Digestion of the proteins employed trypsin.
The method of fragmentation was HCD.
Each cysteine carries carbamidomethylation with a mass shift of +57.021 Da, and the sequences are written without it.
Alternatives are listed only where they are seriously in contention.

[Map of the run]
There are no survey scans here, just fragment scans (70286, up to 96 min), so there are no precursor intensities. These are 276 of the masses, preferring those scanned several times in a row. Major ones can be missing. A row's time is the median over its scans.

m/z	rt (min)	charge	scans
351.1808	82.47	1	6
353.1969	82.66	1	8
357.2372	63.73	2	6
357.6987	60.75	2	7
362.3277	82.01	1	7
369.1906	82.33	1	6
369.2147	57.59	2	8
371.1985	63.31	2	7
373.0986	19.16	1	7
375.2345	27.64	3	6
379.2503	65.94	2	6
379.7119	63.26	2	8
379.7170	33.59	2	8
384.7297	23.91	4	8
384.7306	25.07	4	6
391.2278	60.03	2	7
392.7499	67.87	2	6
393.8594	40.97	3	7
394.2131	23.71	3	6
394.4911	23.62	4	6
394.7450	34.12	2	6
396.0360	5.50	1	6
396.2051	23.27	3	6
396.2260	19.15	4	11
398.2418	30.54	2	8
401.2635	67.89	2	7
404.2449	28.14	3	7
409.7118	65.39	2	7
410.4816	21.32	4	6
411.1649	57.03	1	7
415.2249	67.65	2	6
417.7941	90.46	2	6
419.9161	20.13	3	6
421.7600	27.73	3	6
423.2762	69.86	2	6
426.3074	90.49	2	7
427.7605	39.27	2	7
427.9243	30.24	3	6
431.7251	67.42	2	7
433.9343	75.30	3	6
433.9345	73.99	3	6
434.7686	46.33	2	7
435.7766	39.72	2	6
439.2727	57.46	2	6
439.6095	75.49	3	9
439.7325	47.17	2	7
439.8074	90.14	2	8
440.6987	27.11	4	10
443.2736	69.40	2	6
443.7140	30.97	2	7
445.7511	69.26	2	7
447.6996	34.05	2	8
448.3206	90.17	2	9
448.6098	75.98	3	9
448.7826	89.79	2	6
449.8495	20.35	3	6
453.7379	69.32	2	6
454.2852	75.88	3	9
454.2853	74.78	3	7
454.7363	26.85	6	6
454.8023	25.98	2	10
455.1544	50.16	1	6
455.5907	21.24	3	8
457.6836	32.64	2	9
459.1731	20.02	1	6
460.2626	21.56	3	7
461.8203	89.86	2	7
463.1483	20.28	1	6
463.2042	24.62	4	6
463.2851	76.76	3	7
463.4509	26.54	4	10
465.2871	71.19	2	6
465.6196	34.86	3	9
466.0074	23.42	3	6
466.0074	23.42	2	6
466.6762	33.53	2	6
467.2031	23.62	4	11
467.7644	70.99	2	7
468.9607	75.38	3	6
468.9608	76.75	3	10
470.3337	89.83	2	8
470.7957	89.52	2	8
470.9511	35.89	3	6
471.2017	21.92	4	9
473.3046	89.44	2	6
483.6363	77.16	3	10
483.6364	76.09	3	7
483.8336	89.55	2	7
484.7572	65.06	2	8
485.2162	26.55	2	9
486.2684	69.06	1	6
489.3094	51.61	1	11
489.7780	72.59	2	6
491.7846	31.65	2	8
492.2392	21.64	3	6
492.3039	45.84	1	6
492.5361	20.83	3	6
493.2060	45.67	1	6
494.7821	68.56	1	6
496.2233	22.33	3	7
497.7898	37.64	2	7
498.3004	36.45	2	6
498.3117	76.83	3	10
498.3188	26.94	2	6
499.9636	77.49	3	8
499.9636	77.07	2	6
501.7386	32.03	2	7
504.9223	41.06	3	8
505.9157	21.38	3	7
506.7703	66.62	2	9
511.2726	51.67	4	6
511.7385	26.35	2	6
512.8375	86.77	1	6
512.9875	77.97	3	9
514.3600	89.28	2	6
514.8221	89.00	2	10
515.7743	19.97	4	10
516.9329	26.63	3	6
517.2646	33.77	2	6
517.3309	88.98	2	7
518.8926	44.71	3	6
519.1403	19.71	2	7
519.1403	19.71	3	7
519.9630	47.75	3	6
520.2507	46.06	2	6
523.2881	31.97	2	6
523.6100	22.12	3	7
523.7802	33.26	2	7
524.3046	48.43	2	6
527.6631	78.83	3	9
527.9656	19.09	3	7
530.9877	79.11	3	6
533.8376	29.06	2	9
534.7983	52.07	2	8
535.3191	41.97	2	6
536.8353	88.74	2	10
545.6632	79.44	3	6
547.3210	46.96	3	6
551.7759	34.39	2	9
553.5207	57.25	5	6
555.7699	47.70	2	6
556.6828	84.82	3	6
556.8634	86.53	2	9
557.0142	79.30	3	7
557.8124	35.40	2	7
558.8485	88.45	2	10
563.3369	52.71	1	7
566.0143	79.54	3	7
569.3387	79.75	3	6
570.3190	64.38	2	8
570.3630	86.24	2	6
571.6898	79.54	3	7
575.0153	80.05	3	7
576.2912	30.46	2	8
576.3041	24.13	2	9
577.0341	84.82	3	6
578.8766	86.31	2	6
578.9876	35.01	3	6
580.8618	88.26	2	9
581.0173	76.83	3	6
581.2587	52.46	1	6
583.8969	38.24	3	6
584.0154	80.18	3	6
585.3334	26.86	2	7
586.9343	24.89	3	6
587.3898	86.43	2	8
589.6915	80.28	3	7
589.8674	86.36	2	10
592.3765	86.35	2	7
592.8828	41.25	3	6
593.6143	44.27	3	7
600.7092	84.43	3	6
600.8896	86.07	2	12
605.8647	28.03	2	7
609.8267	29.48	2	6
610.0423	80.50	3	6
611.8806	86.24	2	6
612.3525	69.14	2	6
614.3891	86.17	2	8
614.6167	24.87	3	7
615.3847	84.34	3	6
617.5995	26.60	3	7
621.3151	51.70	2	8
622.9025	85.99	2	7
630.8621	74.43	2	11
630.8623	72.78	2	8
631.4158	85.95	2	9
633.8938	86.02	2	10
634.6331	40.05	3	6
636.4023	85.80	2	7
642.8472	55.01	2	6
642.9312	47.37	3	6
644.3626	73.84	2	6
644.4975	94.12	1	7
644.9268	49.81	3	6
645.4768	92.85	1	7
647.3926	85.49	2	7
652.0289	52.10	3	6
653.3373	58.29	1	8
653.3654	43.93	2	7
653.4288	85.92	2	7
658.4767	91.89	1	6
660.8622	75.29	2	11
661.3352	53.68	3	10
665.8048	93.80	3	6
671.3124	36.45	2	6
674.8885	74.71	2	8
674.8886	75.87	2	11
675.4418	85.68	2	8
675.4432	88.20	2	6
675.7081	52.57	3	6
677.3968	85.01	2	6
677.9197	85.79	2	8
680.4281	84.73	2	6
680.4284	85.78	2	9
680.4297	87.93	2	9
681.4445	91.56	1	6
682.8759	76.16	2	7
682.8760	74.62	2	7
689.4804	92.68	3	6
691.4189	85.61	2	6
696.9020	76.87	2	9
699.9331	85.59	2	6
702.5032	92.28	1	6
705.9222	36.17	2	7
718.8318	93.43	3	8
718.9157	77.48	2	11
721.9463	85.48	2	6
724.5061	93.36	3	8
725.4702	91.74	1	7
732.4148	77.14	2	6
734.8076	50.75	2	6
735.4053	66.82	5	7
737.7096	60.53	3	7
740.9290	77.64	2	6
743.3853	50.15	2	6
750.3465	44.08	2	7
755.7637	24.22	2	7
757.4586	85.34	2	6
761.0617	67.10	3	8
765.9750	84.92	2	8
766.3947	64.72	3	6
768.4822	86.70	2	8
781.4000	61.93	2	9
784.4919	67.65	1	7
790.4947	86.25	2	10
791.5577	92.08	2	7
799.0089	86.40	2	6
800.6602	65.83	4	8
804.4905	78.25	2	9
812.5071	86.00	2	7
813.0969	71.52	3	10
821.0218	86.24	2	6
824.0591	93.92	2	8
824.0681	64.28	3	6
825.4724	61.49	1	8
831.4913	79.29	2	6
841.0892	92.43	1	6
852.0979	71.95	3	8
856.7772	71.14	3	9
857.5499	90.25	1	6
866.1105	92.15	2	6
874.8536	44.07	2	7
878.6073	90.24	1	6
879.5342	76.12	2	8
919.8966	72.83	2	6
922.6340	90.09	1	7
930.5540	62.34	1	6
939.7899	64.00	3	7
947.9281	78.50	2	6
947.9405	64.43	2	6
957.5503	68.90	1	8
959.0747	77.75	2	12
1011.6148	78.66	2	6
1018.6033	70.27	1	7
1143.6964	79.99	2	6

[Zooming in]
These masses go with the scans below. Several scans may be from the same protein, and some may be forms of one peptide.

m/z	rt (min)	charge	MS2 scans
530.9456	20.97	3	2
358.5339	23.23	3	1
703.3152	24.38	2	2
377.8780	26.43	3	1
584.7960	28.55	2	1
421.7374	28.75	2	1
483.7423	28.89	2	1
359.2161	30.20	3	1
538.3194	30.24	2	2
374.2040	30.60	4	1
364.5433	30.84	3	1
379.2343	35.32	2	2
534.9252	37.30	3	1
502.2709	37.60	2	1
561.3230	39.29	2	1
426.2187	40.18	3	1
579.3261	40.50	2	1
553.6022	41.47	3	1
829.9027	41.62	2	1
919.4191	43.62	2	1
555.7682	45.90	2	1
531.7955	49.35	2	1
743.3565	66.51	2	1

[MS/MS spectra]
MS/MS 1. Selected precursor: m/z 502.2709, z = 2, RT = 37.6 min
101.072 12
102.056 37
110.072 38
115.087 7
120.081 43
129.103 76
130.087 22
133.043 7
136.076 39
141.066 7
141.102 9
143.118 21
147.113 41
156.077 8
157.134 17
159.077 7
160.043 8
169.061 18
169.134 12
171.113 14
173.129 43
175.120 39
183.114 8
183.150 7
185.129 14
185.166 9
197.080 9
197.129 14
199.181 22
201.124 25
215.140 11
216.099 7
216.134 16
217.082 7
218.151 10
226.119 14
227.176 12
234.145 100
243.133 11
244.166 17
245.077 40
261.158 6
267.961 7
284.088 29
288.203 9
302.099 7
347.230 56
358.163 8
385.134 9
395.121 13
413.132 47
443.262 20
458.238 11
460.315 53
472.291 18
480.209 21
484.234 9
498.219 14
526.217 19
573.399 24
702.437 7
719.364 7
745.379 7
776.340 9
Interpretation: EGDEIIISK
Estimated probability: 0.99
Fragment matches:
ion	m/z
y1	147.113
y2	234.145
y3	347.230
y4	460.315
y5	573.399
y6	702.437
b3	302.099
y1-H2O	129.103
y1-NH3	130.087
y2-H2O	216.134
b2-H2O	169.061
b3-H2O	284.088
b4-H2O	413.132
b5-H2O	526.217
a1	102.056
a2	159.077
internal DEI	358.163

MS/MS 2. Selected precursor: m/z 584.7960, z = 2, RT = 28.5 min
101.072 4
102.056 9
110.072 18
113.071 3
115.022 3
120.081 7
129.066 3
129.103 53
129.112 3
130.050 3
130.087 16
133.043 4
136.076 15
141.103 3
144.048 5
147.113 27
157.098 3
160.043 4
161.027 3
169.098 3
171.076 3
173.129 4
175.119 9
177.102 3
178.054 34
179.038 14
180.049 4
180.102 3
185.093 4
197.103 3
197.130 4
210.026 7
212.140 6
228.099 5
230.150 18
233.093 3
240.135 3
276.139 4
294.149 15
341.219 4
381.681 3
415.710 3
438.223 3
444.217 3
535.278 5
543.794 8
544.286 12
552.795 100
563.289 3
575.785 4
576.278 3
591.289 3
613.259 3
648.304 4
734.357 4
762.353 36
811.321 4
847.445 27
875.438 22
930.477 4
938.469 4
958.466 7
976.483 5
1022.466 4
Interpretation: GRETFGNIM[+15.9949]K
Estimated probability: 0.99
Fragment matches:
ion	m/z
y1	147.113
y2	294.149
b4	444.217
b5	591.289
b6	648.304
b7	762.353
b7 2+	381.681
b8	875.438
b8 2+	438.223
b9	1022.466
y1-H2O	129.103
y1-NH3	130.087
y2-CH4SO	230.150
y2-H2O	276.139
b2-NH3	197.103
a7	734.357
a8	847.445
precursor-CH4SO 2+	552.795
precursor-H2O 2+	575.785
precursor-NH3 2+	576.278
imm(E)	102.056
imm(F)	120.081
imm(R)	129.112

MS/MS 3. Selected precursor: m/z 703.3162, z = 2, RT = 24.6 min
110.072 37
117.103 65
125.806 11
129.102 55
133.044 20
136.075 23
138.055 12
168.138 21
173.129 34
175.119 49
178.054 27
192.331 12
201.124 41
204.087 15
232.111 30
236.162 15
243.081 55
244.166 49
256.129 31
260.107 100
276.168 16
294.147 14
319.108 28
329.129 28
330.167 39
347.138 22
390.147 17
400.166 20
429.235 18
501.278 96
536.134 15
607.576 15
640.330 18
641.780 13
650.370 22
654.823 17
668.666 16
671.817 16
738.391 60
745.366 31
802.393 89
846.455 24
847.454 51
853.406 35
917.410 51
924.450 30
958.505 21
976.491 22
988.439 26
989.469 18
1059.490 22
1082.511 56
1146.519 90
Interpretation: VCSAADGPM[+15.9949]PQTR
Estimated probability: 0.99
Fragment matches:
ion	m/z
y1	175.119
y2	276.168
y4	501.278
y6	745.366
y7	802.393
y8	917.410
y9	988.439
y10	1059.490
y11	1146.519
b2	260.107
b3	347.138
y7-CH4SO	738.391
y9-CH4SO	924.450
b3-H2O	329.129
b4-H2O	400.166
a2	232.111
internal CSA	319.108
internal CSAA	390.147
imm(C(cam))	133.044

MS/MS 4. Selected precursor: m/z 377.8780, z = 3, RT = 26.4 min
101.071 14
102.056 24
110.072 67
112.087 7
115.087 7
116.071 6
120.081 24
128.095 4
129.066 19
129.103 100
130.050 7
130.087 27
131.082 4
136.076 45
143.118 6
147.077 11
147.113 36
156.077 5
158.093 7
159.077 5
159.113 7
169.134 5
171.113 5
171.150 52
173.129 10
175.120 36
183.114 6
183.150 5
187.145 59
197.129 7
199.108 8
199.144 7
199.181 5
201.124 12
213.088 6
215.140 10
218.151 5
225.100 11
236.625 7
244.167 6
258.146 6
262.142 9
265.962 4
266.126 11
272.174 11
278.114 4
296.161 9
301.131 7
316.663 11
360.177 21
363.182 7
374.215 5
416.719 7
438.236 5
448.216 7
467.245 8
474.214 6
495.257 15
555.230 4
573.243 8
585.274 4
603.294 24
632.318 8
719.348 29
Interpretation: VVTISHGGYAK
Estimated probability: 0.99
Fragment matches:
ion	m/z
y1	147.113
y2	218.151
y4	438.236
y5	495.257
y6	632.318
y6 2+	316.663
y7	719.348
y7 2+	360.177
y8 2+	416.719
y9 2+	467.245
b2	199.144
y1-H2O	129.103
y1-NH3	130.087
y2-NH3	201.124
a2	171.150
internal GGY	278.114
imm(H)	110.072
imm(Y)	136.076

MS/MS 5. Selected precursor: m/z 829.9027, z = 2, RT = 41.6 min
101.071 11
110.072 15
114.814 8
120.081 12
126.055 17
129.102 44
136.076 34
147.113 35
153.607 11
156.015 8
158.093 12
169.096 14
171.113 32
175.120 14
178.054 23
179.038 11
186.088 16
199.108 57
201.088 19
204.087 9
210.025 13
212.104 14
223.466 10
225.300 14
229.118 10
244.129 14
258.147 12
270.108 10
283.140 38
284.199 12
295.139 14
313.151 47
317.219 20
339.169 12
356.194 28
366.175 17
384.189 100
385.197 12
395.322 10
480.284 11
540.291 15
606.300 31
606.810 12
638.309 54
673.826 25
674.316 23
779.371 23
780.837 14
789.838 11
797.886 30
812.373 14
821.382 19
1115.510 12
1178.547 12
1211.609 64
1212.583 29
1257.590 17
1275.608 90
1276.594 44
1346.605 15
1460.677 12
Interpretation: TPNAPGM[+15.9949]LDEHYGLK
Estimated probability: 0.99
Fragment matches:
ion	m/z
y1	147.113
y3	317.219
y4	480.284
y10	1178.547
y11	1275.608
y11 2+	638.309
y12 2+	673.826
y13	1460.677
y14 2+	779.371
b2	199.108
b3	313.151
b4	384.189
y1-H2O	129.102
y11-CH4SO	1211.609
y11-H2O	1257.590
b3-H2O	295.139
b4-H2O	366.175
b11-CH4SO	1115.510
a2	171.113
a4	356.194
precursor-NH3 2+	821.382
internal NA-CO	158.093
internal AP	169.096
internal NA	186.088
internal PN	212.104
internal LD	229.118
internal PNA	283.140
imm(H)	110.072
imm(Y)	136.076

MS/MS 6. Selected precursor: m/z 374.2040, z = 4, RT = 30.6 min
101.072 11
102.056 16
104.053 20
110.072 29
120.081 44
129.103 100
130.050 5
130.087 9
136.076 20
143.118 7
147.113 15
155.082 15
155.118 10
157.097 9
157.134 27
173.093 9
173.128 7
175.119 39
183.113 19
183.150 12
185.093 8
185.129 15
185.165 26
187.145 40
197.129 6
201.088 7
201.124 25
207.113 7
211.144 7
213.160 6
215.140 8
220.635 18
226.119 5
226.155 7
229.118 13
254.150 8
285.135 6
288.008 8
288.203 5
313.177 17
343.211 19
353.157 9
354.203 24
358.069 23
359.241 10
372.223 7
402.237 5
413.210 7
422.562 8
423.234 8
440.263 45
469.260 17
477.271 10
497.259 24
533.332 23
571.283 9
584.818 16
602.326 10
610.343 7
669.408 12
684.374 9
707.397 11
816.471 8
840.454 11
Interpretation: LDPSQHFTKPPAR
Estimated probability: 0.99
Fragment matches:
ion	m/z
y1	175.119
y3	343.211
y4	440.263
y4 2+	220.635
y6	669.408
y7	816.471
y8 2+	477.271
y10 2+	584.818
y11 3+	422.562
b2	229.118
b4	413.210
y4-NH3	423.234
a2	201.124
internal SQH	353.157
imm(Q)	101.072
imm(H)	110.072
imm(F)	120.081

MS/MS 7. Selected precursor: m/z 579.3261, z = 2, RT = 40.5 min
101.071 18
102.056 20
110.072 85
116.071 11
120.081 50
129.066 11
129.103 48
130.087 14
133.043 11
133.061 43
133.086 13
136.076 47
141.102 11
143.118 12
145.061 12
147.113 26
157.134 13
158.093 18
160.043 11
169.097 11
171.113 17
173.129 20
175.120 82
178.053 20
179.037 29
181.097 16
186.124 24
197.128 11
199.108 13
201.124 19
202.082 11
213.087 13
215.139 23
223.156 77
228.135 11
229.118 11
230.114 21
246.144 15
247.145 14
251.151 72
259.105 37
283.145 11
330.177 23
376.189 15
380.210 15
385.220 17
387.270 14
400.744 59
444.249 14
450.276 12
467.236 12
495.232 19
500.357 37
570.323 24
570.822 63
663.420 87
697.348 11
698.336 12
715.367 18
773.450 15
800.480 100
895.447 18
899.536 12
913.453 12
Interpretation: GSNVHYLLVR
Estimated probability: 0.99
Fragment matches:
ion	m/z
y1	175.120
y3	387.270
y4	500.357
y5	663.420
y6	800.480
y6 2+	400.744
y7 2+	450.276
b2	145.061
b3	259.105
b5	495.232
y1-NH3	158.093
a5	467.236
precursor-H2O 2+	570.323
internal SN	202.082
imm(H)	110.072
imm(Y)	136.076

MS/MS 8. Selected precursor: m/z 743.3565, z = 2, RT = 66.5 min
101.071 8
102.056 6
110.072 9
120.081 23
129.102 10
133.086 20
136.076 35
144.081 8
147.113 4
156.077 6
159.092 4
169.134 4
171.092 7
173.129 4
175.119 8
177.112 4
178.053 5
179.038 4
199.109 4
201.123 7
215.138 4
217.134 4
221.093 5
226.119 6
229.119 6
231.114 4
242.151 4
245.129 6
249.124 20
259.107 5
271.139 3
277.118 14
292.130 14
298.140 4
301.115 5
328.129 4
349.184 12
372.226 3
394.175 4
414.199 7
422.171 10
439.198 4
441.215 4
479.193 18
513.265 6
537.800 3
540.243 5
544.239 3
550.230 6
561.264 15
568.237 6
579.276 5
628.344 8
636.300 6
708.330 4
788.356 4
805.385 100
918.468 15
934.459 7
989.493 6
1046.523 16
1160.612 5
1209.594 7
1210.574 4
Interpretation: EFYGALPFPDSSR
Estimated probability: 0.99
Fragment matches:
ion	m/z
y1	175.119
y3	349.184
y5	561.264
y6	708.330
y7	805.385
y8	918.468
y9	989.493
y10	1046.523
y11	1209.594
b2	277.118
b5	568.237
y2-NH3	245.129
y5-NH3	544.239
y7-NH3	788.356
b2-H2O	259.107
b3-H2O	422.171
b4-H2O	479.193
b5-H2O	550.230
a1	102.056
a2	249.124
a5	540.243
internal YG	221.093
internal GAL	242.151
internal YGA	292.130
internal FYGA	439.198
imm(F)	120.081
imm(Y)	136.076

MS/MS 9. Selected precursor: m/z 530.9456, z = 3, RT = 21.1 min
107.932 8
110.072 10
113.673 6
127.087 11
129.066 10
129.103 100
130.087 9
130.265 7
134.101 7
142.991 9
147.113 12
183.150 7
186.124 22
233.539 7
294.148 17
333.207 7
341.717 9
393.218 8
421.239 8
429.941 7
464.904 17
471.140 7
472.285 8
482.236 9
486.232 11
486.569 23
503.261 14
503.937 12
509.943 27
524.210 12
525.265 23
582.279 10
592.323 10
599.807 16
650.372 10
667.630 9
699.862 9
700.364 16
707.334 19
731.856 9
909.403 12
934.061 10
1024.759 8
Interpretation: KGTGKPLAN[+0.9840]DSQVM[+15.9949]K
Estimated probability: 0.85
Close rivals: KGTGKPLANDSQ[+0.9840]VM[+15.9949]K (0.10)
The site of the modification is ambiguous.
Fragment matches (first sequence):
ion	m/z
y1	147.113
y2	294.148
y3	393.218
y8	909.403
y14 2+	731.856
b2	186.124
b5	472.285
b7 2+	341.717
b12 2+	599.807
y1-H2O	129.103
y1-NH3	130.087
y4-H2O	503.261
y14-CH4SO 2+	699.862
b7-NH3 2+	333.207
precursor-NH3 3+	525.265

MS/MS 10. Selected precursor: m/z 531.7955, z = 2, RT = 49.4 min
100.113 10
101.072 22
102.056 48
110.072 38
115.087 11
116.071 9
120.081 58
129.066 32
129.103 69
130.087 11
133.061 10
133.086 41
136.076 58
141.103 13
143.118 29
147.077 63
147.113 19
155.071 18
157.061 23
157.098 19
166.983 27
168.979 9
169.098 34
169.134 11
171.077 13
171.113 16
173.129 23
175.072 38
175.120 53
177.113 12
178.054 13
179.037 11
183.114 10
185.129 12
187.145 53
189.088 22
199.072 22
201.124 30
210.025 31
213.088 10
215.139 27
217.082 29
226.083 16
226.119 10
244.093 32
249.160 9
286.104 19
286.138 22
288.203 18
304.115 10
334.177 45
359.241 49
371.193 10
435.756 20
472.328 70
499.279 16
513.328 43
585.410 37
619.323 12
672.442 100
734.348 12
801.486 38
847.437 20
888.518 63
Interpretation: SSSESLLALR
Estimated probability: 0.99
Fragment matches:
ion	m/z
y1	175.120
y2	288.203
y3	359.241
y4	472.328
y5	585.410
y6	672.442
y7	801.486
y8	888.518
b2	175.072
y8-H2O 2+	435.756
b2-H2O	157.061
b3-H2O	244.093
a2	147.077
internal SSE-H2O	286.104
internal SSE	304.115
imm(E)	102.056

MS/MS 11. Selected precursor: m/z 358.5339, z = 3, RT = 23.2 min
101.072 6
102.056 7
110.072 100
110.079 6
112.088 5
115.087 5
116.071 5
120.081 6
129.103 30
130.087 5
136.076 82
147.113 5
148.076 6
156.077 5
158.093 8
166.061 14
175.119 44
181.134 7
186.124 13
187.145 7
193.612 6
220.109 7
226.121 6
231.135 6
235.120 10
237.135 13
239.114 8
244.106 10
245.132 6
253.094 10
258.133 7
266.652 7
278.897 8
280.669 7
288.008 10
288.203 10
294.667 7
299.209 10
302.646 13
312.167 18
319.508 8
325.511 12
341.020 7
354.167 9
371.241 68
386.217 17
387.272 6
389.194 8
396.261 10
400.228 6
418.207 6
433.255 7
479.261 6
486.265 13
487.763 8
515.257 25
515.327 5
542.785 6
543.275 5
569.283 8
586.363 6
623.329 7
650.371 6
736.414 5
Interpretation: VHTLHDPVR
Estimated probability: 0.99
Fragment matches:
ion	m/z
y1	175.119
y3	371.241
y3 2+	186.124
y4	486.265
y5	623.329
y5 2+	312.167
y6	736.414
y8 2+	487.763
y8 3+	325.511
b2	237.135
b5 2+	294.667
y1-NH3	158.093
b4-H2O	433.255
imm(H)	110.072
imm(R-NH3)	112.088

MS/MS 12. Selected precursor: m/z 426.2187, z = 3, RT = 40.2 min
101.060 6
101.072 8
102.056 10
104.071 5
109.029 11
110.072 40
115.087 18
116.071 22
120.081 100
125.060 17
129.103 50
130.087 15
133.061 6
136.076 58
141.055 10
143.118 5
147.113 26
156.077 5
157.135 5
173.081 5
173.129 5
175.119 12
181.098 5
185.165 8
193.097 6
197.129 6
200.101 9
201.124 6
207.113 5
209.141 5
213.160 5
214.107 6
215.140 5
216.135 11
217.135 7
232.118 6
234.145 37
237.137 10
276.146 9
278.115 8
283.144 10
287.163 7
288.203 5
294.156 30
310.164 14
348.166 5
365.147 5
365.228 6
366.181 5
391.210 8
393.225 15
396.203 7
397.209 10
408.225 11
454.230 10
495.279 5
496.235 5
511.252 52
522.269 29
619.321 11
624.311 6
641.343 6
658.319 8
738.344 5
Interpretation: GVHVEPFGGYSK
Estimated probability: 0.99
Fragment matches:
ion	m/z
y1	147.113
y2	234.145
y3	397.209
y4	454.230
y5	511.252
y6	658.319
b3	294.156
b4	393.225
b5	522.269
b6	619.321
b6 2+	310.164
y1-NH3	130.087
y2-H2O	216.135
y7-NH3	738.344
b3-H2O	276.146
a2	129.103
a4	365.228
internal VH-CO	209.141
internal VH	237.137
internal GGY	278.115
internal HVE-H2O	348.166
internal GGYS	365.147
internal HVE	366.181
imm(E)	102.056
imm(H)	110.072
imm(F)	120.081
imm(Y)	136.076

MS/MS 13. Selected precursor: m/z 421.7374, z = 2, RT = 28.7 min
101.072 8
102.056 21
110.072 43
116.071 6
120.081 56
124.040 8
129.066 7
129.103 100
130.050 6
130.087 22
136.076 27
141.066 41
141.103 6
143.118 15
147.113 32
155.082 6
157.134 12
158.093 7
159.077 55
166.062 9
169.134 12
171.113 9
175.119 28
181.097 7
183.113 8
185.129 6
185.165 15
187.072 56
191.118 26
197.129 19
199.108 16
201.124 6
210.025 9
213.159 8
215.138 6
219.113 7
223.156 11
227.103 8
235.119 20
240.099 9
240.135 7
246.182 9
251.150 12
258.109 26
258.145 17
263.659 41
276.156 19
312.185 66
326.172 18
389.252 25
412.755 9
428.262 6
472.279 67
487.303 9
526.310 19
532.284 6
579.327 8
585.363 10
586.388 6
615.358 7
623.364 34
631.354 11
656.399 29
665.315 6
Interpretation: GEALPVEK
Estimated probability: 0.99
Fragment matches:
ion	m/z
y1	147.113
y2	276.156
y4	472.279
y5	585.363
y6	656.399
b2	187.072
b3	258.109
y1-H2O	129.103
y1-NH3	130.087
y2-H2O	258.145
b3-H2O	240.099
a2	159.077
internal PVE	326.172
imm(E)	102.056

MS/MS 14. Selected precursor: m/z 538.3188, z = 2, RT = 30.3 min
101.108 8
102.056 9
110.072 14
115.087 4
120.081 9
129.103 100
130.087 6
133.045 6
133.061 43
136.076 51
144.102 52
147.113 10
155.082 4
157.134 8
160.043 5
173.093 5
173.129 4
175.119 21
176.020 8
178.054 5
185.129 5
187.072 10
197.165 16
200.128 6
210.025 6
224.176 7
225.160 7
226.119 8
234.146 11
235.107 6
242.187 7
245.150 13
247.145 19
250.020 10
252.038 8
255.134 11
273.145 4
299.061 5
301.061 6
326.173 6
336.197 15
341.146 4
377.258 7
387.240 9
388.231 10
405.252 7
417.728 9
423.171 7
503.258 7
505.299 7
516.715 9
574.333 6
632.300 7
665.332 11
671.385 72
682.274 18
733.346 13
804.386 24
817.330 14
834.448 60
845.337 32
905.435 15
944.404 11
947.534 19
Interpretation: KIYPGQTLR
Estimated probability: 0.99
Fragment matches:
ion	m/z
y1	175.119
y5	574.333
y6	671.385
y6 2+	336.197
y7	834.448
y7 2+	417.728
y8	947.534
b2	242.187
b3	405.252
b2-H2O	224.176
b2-NH3	225.160
b3-H2O	387.240
a1	101.108
a3	377.258
imm(Y)	136.076

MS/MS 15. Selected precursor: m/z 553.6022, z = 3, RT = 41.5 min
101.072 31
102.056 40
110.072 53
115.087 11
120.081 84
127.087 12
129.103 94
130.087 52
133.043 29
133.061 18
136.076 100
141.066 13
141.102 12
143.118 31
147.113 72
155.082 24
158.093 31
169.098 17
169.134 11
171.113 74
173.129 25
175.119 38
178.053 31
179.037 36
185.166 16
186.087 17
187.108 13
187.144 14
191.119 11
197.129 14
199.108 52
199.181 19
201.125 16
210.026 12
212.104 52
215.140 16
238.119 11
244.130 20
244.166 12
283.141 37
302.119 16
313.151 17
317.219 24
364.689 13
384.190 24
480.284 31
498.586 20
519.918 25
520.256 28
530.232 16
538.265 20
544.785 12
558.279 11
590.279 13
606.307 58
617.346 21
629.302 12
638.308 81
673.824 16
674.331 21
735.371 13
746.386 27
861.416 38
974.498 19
The same neutral mass as scan 5, at another charge and at about the same time. The peaks in common include that scan's b2, b3, b4, y1, y3, y4, y11 2+ and y12 2+.
Interpretation: TPNAPGM[+15.9949]LDEHYGLK
Estimated probability: 0.98
Fragment matches:
ion	m/z
y1	147.113
y3	317.219
y4	480.284
y5	617.346
y6	746.386
y7	861.416
y8	974.498
y11 2+	638.308
y12 2+	673.824
y14 3+	519.918
b2	199.108
b3	313.151
b4	384.190
b6	538.265
y1-H2O	129.103
y1-NH3	130.087
y6-H2O 2+	364.689
y11-CH4SO 2+	606.307
y11-H2O 2+	629.302
b6-H2O	520.256
a2	171.113
internal PG-CO	127.087
internal AP-CO	141.102
internal PG	155.082
internal NA-CO	158.093
internal AP	169.098
internal NA	186.087
internal PN	212.104
internal PNA	283.141
internal PGM[+15.9949]	302.119
internal PGM[+15.9949]LD	530.232
imm(E)	102.056
imm(H)	110.072
imm(Y)	136.076
y12 2+ 13C	674.331

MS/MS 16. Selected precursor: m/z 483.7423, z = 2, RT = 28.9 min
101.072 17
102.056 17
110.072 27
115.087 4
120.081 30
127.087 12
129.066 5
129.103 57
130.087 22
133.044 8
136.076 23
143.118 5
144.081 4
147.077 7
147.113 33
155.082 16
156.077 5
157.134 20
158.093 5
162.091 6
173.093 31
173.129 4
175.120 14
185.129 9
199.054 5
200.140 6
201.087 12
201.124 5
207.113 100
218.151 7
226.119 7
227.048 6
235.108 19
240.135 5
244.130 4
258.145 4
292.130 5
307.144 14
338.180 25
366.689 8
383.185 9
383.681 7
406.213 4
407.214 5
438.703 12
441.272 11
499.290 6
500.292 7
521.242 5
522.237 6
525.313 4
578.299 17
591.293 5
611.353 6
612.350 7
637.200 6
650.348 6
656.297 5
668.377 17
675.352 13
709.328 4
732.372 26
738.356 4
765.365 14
Interpretation: SFGPGQM[+15.9949]VK
Estimated probability: 0.98
Fragment matches:
ion	m/z
y1	147.113
y5	578.299
y6	675.352
y6 2+	338.180
y7	732.372
y7 2+	366.689
b2	235.108
b3	292.130
y1-H2O	129.103
y1-NH3	130.087
y6-CH4SO	611.353
y7-CH4SO	668.377
a2	207.113
imm(Q)	101.072
imm(F)	120.081

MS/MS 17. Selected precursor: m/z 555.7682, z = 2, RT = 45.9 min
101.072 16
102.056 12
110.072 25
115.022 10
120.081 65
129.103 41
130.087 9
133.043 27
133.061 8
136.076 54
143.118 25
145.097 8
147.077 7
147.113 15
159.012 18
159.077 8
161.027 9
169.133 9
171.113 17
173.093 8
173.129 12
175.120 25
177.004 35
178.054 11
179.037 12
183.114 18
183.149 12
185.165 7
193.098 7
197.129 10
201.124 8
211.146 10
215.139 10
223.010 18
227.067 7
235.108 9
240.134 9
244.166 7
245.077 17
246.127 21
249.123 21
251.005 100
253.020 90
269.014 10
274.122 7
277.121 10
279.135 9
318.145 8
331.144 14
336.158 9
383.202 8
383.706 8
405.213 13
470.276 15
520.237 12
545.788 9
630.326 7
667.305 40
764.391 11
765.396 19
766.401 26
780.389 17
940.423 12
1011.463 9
Interpretation: VACIFDTER
Estimated probability: 0.99
Fragment matches:
ion	m/z
y1	175.120
y3	405.213
y4	520.237
y5	667.305
y6	780.389
y7	940.423
y8	1011.463
b2	171.113
b3	331.144
a2	143.118
imm(E)	102.056
imm(F)	120.081
imm(C(cam))	133.043

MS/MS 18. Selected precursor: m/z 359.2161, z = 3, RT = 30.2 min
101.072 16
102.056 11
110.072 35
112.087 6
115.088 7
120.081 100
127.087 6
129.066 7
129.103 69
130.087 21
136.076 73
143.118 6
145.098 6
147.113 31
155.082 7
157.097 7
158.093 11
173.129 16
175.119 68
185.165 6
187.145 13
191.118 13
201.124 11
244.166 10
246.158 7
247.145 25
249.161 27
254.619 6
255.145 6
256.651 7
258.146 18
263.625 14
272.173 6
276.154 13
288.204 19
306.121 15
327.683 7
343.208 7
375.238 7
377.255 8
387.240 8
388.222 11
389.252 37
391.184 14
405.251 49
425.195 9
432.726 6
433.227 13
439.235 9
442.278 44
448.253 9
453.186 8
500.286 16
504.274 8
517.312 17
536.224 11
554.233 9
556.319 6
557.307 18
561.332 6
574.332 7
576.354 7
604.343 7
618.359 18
Same neutral mass as scan 14, at another charge and at about the same time. Recurring here: scan 14's b3, y1 and y5.
Interpretation: KIYPGQTLR
Estimated probability: 0.99
Fragment matches:
ion	m/z
y1	175.119
y2	288.204
y3	389.252
y4	517.312
y5	574.332
b3	405.251
y1-NH3	158.093
y4-NH3	500.286
y5-H2O	556.319
y5-NH3	557.307
y6-NH3 2+	327.683
b3-H2O	387.240
b3-NH3	388.222
a3	377.255
imm(Q)	101.072
imm(R-NH3)	112.087
imm(Y)	136.076

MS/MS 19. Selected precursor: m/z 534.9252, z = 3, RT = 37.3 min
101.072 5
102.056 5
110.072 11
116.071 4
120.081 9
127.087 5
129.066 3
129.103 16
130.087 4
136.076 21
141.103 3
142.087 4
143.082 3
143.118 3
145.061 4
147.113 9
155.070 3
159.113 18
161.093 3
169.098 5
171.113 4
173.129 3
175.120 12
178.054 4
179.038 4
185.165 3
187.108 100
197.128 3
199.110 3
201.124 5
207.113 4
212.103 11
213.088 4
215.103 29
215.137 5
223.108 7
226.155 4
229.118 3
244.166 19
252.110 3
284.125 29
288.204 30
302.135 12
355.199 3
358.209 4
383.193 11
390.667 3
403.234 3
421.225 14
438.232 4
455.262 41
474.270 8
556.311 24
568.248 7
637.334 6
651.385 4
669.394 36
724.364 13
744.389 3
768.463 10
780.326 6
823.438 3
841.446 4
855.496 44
Interpretation: STQHNPDVSYADLR
Estimated probability: 0.99
Fragment matches:
ion	m/z
y1	175.120
y2	288.204
y3	403.234
y4	474.270
y5	637.334
y6	724.364
y7	823.438
b5	568.248
b7	780.326
b7 2+	390.667
a2	161.093
imm(Q)	101.072
imm(H)	110.072
imm(Y)	136.076

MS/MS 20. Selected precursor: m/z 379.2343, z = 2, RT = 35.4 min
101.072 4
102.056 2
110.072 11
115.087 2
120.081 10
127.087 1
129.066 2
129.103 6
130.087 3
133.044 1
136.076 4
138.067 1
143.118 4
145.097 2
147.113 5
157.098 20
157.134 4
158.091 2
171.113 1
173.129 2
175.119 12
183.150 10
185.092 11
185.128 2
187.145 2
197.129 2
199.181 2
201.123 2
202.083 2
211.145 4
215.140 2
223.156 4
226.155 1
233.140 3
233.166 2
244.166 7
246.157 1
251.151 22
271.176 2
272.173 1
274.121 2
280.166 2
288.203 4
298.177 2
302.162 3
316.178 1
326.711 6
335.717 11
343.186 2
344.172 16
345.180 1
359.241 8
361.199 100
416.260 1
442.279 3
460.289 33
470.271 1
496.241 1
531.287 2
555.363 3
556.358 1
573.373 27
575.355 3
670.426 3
Interpretation: SPLTAIR
Estimated probability: 0.99
Fragment matches:
ion	m/z
y1	175.119
y2	288.203
y3	359.241
y4	460.289
y5	573.373
y6	670.426
y6 2+	335.717
b2	185.092
b3	298.177
y1-NH3	158.091
y2-NH3	271.176
y4-H2O	442.279
y5-H2O	555.363
y6-H2O 2+	326.711
b3-H2O	280.166
a2	157.098

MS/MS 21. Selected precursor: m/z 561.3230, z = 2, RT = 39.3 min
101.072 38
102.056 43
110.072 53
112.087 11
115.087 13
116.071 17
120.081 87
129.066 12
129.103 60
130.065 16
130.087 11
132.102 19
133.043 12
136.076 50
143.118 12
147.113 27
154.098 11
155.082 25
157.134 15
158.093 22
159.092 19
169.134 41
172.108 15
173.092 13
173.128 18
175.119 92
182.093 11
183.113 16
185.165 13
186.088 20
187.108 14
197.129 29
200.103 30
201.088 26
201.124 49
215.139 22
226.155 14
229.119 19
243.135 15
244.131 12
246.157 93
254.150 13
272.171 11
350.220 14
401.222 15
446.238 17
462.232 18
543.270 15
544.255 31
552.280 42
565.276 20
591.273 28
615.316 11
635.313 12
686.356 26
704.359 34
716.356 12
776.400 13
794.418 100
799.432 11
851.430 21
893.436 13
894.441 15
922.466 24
Interpretation: LVHQTSAGPVL
Estimated probability: 0.90
Fragment matches:
ion	m/z
y1	132.102
b3	350.220
b8	794.418
b9 2+	446.238
b8-H2O	776.400
a2	185.165
imm(Q)	101.072
imm(H)	110.072

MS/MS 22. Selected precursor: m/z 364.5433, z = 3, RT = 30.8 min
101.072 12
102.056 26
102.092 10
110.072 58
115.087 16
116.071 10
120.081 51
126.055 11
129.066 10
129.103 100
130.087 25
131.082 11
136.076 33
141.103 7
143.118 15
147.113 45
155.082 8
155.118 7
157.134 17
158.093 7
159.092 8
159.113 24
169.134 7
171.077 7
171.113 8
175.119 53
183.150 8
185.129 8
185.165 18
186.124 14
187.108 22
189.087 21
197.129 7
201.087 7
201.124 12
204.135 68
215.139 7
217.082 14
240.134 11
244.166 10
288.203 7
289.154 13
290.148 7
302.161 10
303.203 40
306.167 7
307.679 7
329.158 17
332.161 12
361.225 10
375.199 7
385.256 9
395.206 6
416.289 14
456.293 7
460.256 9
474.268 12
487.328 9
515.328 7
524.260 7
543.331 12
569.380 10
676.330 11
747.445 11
Interpretation: SEKPYALVGK
Estimated probability: 0.99
Fragment matches:
ion	m/z
y1	147.113
y2	204.135
y3	303.203
y4	416.289
y5	487.328
y5 2+	244.166
y7	747.445
b2	217.082
b6	676.330
b7 2+	395.206
y1-H2O	129.103
y1-NH3	130.087
y2-H2O	186.124
y2-NH3	187.108
a2	189.087
internal PYA	332.161
internal KPYA	460.256
imm(E)	102.056
imm(Y)	136.076

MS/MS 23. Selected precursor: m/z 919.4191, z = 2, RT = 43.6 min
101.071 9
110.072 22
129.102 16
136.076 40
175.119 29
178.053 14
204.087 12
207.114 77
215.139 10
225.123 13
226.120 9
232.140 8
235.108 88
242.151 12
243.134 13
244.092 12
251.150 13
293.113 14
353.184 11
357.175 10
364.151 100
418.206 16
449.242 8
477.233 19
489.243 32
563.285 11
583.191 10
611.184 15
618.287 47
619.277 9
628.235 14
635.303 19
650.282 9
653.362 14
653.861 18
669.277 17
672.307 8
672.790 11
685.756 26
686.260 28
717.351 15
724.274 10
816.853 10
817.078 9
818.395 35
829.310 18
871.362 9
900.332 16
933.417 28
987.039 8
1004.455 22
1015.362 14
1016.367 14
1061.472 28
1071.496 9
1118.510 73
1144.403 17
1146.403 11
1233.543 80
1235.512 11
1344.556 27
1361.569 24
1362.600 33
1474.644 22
Interpretation: AYELQDGGADTVEANER
Estimated probability: 0.99
Fragment matches:
ion	m/z
y1	175.119
y3	418.206
y4	489.243
y5	618.287
y6	717.351
y7	818.395
y8	933.417
y9	1004.455
y10	1061.472
y11	1118.510
y12	1233.543
y13	1361.569
b2	235.108
b3	364.151
b4	477.233
y13-NH3	1344.556
y13-H2O 2+	672.307
y13-NH3 2+	672.790
a2	207.114
a4	449.242
internal EL-CO	215.139
internal EL-H2O	225.123
internal LQ	242.151
internal EL	243.134
internal QD	244.092
internal YE	293.113
internal LQD	357.175
imm(Q)	101.071
imm(Y)	136.076

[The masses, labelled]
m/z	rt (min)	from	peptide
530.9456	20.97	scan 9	KGTGKPLAN[+0.9840]DSQVM[+15.9949]K (site uncertain)
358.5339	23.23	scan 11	VHTLHDPVR
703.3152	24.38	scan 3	VCSAADGPM[+15.9949]PQTR
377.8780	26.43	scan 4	VVTISHGGYAK
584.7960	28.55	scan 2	GRETFGNIM[+15.9949]K
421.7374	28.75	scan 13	GEALPVEK
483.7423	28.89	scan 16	SFGPGQM[+15.9949]VK
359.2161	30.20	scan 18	KIYPGQTLR
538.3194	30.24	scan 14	KIYPGQTLR
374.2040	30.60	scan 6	LDPSQHFTKPPAR
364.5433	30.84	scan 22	SEKPYALVGK
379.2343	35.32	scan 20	SPLTAIR
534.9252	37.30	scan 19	STQHNPDVSYADLR
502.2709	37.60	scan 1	EGDEIIISK
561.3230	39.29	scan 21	LVHQTSAGPVL
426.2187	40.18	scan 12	GVHVEPFGGYSK
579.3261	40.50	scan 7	GSNVHYLLVR
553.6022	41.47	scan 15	TPNAPGM[+15.9949]LDEHYGLK
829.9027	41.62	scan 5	TPNAPGM[+15.9949]LDEHYGLK
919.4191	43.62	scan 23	AYELQDGGADTVEANER
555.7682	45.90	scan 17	VACIFDTER
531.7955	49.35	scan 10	SSSESLLALR
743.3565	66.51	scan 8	EFYGALPFPDSSR